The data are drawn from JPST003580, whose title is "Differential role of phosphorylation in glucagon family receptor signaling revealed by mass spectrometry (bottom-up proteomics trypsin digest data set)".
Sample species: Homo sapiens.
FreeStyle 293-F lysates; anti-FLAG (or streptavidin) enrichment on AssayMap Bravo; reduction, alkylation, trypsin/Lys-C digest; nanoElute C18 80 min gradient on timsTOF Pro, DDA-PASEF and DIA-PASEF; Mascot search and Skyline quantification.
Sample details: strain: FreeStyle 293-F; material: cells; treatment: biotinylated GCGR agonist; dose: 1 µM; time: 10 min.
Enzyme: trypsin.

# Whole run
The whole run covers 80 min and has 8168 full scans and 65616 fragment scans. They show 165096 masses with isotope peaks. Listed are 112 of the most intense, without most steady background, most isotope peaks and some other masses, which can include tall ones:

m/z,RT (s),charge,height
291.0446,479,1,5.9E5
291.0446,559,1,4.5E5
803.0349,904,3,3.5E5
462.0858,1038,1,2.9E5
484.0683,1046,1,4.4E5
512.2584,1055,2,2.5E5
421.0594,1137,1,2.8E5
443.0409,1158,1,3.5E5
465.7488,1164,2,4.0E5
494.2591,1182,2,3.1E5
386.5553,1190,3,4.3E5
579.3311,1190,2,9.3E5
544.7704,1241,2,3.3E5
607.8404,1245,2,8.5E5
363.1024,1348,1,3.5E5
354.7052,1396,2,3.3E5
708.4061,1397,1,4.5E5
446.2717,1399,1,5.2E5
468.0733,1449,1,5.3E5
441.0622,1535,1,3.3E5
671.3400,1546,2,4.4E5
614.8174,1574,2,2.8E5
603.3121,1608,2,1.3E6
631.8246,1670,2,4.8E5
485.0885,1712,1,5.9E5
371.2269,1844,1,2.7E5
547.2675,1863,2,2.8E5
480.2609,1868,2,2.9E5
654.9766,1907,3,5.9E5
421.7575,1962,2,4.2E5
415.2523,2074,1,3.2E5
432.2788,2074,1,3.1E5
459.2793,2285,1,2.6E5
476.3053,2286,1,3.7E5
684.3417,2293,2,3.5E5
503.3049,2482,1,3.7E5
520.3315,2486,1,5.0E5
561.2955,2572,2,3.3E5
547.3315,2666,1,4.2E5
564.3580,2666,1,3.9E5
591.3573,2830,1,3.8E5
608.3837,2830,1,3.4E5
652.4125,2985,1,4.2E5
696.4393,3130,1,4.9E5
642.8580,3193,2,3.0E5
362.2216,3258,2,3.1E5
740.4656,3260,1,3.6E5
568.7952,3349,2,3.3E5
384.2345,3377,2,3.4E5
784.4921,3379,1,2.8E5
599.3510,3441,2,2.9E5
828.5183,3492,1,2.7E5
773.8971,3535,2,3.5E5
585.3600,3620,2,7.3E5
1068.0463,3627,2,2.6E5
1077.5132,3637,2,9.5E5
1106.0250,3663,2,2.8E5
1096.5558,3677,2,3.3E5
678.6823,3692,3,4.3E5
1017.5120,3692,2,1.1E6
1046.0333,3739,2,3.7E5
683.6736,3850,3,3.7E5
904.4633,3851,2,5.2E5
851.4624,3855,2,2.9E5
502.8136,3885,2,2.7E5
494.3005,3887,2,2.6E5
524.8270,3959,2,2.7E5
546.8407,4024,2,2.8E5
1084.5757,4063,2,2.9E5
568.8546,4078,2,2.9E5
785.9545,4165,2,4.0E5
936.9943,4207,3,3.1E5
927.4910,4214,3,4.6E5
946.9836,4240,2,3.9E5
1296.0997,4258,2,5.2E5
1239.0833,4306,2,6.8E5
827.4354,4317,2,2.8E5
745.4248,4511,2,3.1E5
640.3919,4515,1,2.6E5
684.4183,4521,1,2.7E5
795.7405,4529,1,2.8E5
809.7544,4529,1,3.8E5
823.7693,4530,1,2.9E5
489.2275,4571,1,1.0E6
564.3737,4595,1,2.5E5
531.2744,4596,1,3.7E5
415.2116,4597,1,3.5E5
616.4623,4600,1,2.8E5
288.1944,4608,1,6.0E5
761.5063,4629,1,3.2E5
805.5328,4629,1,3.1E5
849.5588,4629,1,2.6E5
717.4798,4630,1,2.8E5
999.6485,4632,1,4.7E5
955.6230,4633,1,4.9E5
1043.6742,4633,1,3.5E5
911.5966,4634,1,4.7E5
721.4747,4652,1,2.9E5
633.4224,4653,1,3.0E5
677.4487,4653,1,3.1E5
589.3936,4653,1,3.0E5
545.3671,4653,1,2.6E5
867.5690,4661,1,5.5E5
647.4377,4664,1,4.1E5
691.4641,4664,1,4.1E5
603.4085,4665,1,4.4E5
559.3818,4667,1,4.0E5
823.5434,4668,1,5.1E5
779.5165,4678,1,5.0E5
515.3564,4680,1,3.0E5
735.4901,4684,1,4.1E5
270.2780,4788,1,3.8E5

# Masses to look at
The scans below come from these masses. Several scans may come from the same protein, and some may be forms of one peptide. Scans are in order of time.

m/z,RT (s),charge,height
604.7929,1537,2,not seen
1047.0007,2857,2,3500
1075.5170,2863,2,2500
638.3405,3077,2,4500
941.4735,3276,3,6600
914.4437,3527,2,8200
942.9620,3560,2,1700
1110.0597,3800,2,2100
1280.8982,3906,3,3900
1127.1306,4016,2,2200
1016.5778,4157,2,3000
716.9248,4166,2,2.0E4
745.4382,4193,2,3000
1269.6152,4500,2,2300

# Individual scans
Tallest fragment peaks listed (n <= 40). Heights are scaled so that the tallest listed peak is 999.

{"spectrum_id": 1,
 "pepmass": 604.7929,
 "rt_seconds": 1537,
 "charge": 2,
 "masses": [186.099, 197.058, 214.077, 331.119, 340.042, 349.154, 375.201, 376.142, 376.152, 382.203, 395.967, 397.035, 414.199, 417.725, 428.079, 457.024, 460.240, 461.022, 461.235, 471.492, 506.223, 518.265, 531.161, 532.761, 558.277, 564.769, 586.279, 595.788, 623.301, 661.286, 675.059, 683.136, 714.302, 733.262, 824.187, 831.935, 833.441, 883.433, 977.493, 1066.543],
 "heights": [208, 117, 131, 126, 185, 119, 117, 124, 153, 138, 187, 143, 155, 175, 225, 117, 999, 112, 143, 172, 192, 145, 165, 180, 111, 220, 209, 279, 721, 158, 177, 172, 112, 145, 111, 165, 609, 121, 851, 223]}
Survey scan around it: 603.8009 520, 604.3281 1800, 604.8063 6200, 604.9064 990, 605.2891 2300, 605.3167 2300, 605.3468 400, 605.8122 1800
Fragment annotation: 833.441 is y6 | 977.493 is y8 | 595.788 is parent-H2O++
Candidates, best first:
* AC[+57.0215]GSEIM[+57.0215]QKK - 0.25
* AC[+57.0215]GSE[+57.0215]IMQKK - 0.05

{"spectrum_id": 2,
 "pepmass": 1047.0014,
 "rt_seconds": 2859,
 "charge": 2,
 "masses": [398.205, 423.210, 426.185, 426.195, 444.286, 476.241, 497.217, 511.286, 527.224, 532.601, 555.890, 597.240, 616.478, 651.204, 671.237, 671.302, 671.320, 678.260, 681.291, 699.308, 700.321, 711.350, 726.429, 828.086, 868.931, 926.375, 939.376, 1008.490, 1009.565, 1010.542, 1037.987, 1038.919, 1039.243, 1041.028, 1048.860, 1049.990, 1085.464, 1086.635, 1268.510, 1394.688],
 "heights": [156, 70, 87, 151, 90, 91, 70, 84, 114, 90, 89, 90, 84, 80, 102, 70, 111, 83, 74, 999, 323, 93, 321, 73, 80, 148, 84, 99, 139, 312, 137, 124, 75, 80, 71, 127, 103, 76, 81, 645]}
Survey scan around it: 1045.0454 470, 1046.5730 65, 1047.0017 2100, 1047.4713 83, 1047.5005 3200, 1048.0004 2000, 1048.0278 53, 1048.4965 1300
Fragment annotation: 444.286 is y4 | 726.429 is y7 | 1394.688 is y13 | 426.195 is b5 | 699.308 is b7 | 681.291 is b7-H2O | 1037.987 is parent-H2O++
Candidates, best first:
* GPDGVC[+57.0215]IPC[+57.0215]QPGEPGQLVGR - 0.60

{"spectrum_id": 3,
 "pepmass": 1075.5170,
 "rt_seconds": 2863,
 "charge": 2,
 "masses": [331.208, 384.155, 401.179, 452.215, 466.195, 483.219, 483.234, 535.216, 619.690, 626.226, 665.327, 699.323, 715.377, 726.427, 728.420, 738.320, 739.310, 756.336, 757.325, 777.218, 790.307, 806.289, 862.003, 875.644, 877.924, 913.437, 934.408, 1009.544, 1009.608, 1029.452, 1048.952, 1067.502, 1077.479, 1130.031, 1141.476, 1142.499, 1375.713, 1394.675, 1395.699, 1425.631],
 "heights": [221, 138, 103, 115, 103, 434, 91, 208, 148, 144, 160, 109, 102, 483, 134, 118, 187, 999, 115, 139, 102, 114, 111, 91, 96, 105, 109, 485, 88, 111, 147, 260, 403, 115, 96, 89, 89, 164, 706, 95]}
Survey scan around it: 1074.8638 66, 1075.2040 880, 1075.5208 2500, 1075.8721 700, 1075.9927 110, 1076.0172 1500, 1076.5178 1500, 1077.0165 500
Fragment annotation: 331.208 is y3 | 726.427 is y7 | 1009.544 is y10 | 1394.675 is y13 | 384.155 is b4 | 483.219 is b5 | 756.336 is b7 | 1141.476 is b10 | 738.320 is b7-H2O
Candidates, best first:
* [+57.0215]-GPDGVC[+57.0215]IPC[+57.0215]QPGEPGQLVGR - 0.30

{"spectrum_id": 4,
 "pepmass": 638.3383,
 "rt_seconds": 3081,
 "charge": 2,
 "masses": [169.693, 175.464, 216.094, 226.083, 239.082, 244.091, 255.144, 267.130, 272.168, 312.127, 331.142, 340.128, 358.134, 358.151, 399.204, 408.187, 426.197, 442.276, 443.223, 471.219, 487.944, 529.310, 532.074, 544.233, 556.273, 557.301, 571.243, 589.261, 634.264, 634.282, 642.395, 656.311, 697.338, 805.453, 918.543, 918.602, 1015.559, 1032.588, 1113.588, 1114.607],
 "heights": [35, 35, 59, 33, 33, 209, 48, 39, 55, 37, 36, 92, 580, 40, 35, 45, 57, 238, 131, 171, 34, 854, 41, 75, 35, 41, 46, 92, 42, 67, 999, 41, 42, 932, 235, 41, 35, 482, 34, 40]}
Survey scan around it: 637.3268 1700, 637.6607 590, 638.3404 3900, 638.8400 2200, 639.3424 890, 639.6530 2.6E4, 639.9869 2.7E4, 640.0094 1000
Fragment annotation: 272.168 is y2 | 442.276 is y4 | 529.310 is y5 | 642.395 is y6 | 805.453 is y7 | 918.543 is y8 | 1032.588 is y9 | 244.091 is b2 | 358.134 is b3 | 471.219 is b4 | 634.282 is b5 | 255.144 is y2-NH3 | 1015.559 is y9-NH3 | 226.083 is b2-H2O | 340.128 is b3-H2O | 216.094 is a2 | 443.223 is a4
Candidates, best first:
* [+57.0215]-DANLYISGLPR - 0.65
* D[+57.0215]ANLYISGLPR - 0.05

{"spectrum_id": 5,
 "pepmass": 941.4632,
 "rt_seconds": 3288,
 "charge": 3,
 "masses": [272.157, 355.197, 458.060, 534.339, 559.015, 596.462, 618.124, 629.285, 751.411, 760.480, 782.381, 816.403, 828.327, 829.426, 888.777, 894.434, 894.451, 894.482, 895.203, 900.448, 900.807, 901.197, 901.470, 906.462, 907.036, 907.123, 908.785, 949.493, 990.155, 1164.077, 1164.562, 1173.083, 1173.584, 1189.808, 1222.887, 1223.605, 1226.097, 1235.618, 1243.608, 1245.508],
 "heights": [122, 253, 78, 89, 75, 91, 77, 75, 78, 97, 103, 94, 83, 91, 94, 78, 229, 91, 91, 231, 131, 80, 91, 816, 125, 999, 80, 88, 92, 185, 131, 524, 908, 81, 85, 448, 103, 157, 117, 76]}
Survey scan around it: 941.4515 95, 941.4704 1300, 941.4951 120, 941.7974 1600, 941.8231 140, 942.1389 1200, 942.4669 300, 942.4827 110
Fragment annotation: nothing assigned
Candidates, best first: no reliable match

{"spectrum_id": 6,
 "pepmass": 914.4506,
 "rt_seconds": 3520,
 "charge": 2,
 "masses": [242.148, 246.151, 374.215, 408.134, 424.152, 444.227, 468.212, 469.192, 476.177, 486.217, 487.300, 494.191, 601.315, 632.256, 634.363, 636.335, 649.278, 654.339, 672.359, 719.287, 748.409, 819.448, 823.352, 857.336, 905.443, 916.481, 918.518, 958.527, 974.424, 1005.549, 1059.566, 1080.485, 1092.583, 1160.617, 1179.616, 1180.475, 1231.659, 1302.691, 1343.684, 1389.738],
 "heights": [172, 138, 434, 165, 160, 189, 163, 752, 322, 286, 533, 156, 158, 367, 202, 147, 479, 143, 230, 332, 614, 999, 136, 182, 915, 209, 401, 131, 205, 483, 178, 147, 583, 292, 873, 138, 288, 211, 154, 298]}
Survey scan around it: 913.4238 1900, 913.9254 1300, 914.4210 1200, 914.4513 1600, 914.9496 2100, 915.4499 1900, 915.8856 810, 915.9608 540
Fragment annotation: 374.215 is y3 | 487.300 is y4 | 634.363 is y5 | 748.409 is y6 | 819.448 is y7 | 918.518 is y8 | 1005.549 is y9 | 1092.583 is y10 | 1179.616 is y11 | 242.148 is b2 | 486.217 is b4 | 649.278 is b5 | 823.352 is b7 | 1080.485 is b10 | 468.212 is b4-H2O | 469.192 is b4-NH3 | 632.256 is b5-NH3 | 719.287 is b6-NH3 | 905.443 is parent-H2O++
Candidates, best first:
* QLDEYSSSVANFLQAR - 0.99

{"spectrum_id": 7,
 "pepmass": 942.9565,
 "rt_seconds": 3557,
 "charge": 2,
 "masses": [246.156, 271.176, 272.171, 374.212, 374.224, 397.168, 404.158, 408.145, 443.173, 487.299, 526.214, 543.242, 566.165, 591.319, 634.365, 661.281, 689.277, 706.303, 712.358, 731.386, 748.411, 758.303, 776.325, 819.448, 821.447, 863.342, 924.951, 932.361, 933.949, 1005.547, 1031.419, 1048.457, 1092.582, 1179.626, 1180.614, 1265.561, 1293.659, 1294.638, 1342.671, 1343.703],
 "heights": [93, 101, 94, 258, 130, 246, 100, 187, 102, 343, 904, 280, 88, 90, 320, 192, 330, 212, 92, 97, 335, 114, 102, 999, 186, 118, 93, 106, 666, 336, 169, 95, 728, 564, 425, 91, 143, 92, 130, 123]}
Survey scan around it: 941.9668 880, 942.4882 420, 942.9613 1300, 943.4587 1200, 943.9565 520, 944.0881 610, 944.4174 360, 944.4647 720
Fragment annotation: 246.156 is y2 | 374.212 is y3 | 487.299 is y4 | 634.365 is y5 | 748.411 is y6 | 819.448 is y7 | 1005.547 is y9 | 1092.582 is y10 | 1342.671 is y12 | 543.242 is b4 | 706.303 is b5 | 731.386 is y6-NH3 | 397.168 is b3-NH3 | 526.214 is b4-NH3 | 689.277 is b5-NH3 | 863.342 is b7-NH3 | 1048.457 is b9-H2O | 271.176 is a2 | 933.949 is parent-H2O++
Candidates, best first:
* [+57.0215]-QLDEYSSSVANFLQAR - 0.40
* QLD[+57.0215]EYSSSVANFLQAR - 0.15
* QLDE[+57.0215]YSSSVANFLQAR - 0.10

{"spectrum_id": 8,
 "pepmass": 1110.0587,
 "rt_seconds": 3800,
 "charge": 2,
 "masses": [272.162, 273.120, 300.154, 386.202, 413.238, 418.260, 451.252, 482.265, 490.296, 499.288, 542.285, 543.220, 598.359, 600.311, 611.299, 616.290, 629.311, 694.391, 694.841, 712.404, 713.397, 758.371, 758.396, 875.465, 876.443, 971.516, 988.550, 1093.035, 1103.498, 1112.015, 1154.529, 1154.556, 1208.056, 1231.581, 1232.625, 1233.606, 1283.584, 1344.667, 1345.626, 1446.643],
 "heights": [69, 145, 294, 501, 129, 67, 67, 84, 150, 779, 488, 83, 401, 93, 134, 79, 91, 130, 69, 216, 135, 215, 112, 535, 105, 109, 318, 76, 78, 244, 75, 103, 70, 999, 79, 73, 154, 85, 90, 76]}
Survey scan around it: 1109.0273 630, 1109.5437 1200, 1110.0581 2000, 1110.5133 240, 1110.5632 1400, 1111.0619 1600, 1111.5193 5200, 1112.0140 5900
Fragment annotation: 1231.581 is y10 | 616.290 is y10++ | 1344.667 is y11 | 273.120 is b2 | 386.202 is b3 | 499.288 is b4 | 598.359 is b5 | 712.404 is b6 | 875.465 is b7 | 988.550 is b8 | 482.265 is b4-NH3 | 694.391 is b6-H2O | 971.516 is b8-NH3
Candidates, best first:
* [+57.0215]-TNLIVNYLPQNMTQDELR - 0.40

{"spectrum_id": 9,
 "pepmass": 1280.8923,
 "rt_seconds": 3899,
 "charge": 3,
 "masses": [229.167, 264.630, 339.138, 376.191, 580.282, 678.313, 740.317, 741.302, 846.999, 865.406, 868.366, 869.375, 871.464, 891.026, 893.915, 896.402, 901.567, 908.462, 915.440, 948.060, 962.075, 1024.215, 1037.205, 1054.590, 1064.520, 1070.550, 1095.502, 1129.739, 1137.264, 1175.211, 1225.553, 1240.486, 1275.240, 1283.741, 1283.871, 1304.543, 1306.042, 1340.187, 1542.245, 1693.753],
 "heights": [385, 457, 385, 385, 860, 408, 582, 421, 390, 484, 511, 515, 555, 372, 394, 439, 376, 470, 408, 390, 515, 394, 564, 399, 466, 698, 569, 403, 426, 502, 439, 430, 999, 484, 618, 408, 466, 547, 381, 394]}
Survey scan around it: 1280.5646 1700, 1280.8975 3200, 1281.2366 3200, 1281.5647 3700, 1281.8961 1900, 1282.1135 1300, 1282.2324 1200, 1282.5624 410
Fragment annotation: 376.191 is y3 | 580.282 is y5 | 740.317 is y6 | 868.366 is y8 | 1095.502 is y10 | 1240.486 is y22++ | 1304.543 is y24++ | 869.375 is y8 isotope
Candidates, best first:
* FHIPQVAEFYGATEC[+57.0215]NC[+57.0215]SLGNFDSQVGAC[+57.0215]GFNSR at M+1 - 0.40
* FHIPQVAEFYGATEC[+57.0215]NC[+57.0215]SLGN[+0.9840]FDSQVGAC[+57.0215]GFNSR - 0.05
* FHIPQVAEFYGATEC[+57.0215]N[+0.9840]C[+57.0215]SLGNFDSQVGAC[+57.0215]GFNSR - 0.05

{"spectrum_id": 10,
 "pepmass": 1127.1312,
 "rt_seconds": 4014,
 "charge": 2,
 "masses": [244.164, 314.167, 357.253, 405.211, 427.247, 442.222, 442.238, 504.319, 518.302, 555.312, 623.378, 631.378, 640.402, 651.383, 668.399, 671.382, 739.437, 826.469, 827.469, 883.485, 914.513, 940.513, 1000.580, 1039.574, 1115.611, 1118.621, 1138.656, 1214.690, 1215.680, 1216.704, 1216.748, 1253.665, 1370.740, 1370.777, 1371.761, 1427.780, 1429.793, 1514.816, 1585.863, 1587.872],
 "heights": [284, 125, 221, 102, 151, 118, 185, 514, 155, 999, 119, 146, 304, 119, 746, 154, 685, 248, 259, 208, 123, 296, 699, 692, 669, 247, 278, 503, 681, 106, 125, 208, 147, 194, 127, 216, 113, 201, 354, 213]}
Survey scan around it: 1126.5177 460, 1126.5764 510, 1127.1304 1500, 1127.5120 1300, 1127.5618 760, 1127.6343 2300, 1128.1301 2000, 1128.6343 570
Fragment annotation: 244.164 is y2 | 357.253 is y3 | 504.319 is y4 | 1000.580 is y9 | 1115.611 is y10 | 1214.690 is y11 | 1370.777 is y13 | 1427.780 is y14 | 1514.816 is y15 | 1585.863 is y16 | 427.247 is b4 | 555.312 is b5 | 668.399 is b6 | 739.437 is b7 | 826.469 is b8 | 883.485 is b9 | 940.513 is b10 | 1039.574 is b11 | 1138.656 is b12 | 1253.665 is b13 | 651.383 is b6-NH3 | 640.402 is a6 | 1118.621 is parent-NH3++ | 827.469 is b8 isotope
Candidates, best first:
* LLEAQIASGGVVDPVNSVFLPK - 0.99

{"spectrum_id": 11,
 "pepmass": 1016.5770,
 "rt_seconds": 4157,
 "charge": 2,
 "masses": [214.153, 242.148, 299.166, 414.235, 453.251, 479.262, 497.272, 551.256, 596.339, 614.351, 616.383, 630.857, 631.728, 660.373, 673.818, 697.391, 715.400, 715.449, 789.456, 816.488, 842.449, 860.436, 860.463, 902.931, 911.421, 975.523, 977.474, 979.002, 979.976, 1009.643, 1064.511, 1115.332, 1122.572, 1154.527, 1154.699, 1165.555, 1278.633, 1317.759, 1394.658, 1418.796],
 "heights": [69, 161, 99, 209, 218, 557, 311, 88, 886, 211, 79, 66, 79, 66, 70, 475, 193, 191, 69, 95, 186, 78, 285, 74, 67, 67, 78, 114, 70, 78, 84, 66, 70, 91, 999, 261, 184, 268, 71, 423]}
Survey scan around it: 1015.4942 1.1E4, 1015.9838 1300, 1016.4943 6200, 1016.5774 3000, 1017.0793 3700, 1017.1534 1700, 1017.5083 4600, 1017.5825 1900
Fragment annotation: 616.383 is y5 | 715.449 is y6 | 816.488 is y7 | 1154.699 is y10 | 1317.759 is y11 | 1418.796 is y12 | 242.148 is b2 | 414.235 is b4 | 614.351 is b6 | 715.400 is b7 | 975.523 is b9 | 497.272 is b5-H2O | 596.339 is b6-H2O | 697.391 is b7-H2O | 860.463 is b8-H2O | 214.153 is a2
Candidates, best first:
* [+57.0215]-AIATTVTYPLQTVQSILR - 0.70

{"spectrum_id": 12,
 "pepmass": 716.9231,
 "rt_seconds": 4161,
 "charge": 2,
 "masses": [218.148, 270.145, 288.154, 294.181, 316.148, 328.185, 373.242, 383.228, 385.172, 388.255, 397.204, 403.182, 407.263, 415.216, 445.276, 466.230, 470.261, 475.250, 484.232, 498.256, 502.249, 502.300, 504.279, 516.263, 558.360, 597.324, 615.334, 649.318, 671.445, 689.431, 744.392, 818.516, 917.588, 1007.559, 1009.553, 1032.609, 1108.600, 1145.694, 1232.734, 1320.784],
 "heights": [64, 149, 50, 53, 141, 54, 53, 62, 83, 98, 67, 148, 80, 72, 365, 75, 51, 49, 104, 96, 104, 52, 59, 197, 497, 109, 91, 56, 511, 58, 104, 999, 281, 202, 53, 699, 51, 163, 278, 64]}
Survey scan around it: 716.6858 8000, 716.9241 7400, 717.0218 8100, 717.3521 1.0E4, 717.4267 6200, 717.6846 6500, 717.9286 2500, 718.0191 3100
Fragment annotation: 218.148 is y2 | 388.255 is y4 | 445.276 is y5 | 558.360 is y6 | 671.445 is y7 | 818.516 is y8 | 917.588 is y9 | 1032.609 is y10 | 1145.694 is y11 | 1232.734 is y12 | 288.154 is b3 | 516.263 is b5 | 615.334 is b6 | 270.145 is b3-H2O | 383.228 is b4-H2O | 498.256 is b5-H2O | 597.324 is b6-H2O | 744.392 is b7-H2O | 316.148 is int(SLD) | 328.185 is int(LDV) | 403.182 is int(SSLD) | 415.216 is int(SLDV)
Candidates, best first:
* LSSLDVFIIGAVAK - 0.99

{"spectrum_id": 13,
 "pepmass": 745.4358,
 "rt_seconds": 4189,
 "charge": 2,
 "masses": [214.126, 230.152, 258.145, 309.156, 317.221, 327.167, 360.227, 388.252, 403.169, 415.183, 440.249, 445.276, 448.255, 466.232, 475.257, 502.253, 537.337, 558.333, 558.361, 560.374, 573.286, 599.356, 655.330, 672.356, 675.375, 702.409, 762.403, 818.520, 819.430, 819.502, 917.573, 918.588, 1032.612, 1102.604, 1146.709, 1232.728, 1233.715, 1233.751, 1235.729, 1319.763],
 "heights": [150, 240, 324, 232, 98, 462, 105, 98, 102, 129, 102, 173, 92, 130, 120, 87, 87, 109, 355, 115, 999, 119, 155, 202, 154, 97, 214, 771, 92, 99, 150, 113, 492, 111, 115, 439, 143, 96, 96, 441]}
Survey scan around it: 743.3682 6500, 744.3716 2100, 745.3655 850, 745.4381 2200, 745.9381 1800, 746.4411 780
Relative to scan 12, this peptide measures about 57.03 Da heavier. Recurring here: scan 12's y4, y5, y6, y8, y9, y10 and y12. Shifted by that mass: that scan's b5 to 573.286, b6 to 672.356.
Fragment annotation: 317.221 is y3 | 388.252 is y4 | 445.276 is y5 | 558.361 is y6 | 818.520 is y8 | 917.573 is y9 | 1032.612 is y10 | 1232.728 is y12 | 1319.763 is y13 | 258.145 is b2 | 573.286 is b5 | 672.356 is b6 | 819.430 is b7 | 1102.604 is b10 | 327.167 is b3-H2O | 440.249 is b4-H2O | 230.152 is a2 | 360.227 is int(VFI) | 475.257 is int(LDVF)
Candidates, best first:
* [+57.0215]-LSSLDVFIIGAVAK - 0.85

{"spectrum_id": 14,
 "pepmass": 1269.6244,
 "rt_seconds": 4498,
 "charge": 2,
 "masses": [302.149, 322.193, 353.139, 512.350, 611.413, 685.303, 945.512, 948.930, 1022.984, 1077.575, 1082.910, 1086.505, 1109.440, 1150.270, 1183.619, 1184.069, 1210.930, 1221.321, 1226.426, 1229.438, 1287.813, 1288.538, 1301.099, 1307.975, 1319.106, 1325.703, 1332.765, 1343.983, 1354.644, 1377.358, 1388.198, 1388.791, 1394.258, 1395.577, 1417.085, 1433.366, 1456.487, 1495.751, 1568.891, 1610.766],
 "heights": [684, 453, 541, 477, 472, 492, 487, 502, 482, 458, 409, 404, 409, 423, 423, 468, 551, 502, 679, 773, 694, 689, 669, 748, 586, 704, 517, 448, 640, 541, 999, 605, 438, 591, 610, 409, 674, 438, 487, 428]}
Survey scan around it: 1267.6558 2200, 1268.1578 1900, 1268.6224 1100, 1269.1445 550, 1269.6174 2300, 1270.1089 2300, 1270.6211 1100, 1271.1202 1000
Fragment annotation: 322.193 is y2
Candidates, best first:
* GDQAYLTGDVLVMDELGYLYFR - 0.60

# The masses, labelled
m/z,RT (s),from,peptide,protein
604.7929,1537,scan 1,AC[+57.0215]GSEIM[+57.0215]QKK (only a guess),"DSP, if the peptide is right"
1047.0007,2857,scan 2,GPDGVC[+57.0215]IPC[+57.0215]QPGEPGQLVGR (uncertain),"SLC27A4, if the peptide is right"
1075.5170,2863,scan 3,[+57.0215]-GPDGVC[+57.0215]IPC[+57.0215]QPGEPGQLVGR (only a guess),"SLC27A4, if the peptide is right"
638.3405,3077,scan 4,[+57.0215]-DANLYISGLPR (uncertain),"ELAVL1, if the peptide is right"
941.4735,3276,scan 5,no label,-
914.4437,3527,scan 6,QLDEYSSSVANFLQAR,SLC27A4
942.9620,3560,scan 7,[+57.0215]-QLDEYSSSVANFLQAR (only a guess),"SLC27A4, if the peptide is right"
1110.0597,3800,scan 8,[+57.0215]-TNLIVNYLPQNMTQDELR (only a guess),"ELAVL1, if the peptide is right"
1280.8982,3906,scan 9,FHIPQVAEFYGATEC[+57.0215]NC[+57.0215]SLGNFDSQVGAC[+57.0215]GFNSR at M+1 (only a guess),"SLC27A4, if the peptide is right"
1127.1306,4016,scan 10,LLEAQIASGGVVDPVNSVFLPK,DSP
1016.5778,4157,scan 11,[+57.0215]-AIATTVTYPLQTVQSILR (uncertain),"SLC25A17, if the peptide is right"
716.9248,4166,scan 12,LSSLDVFIIGAVAK,SLC25A17
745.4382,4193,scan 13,[+57.0215]-LSSLDVFIIGAVAK,SLC25A17
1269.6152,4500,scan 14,GDQAYLTGDVLVMDELGYLYFR (uncertain),"SLC27A4, if the peptide is right"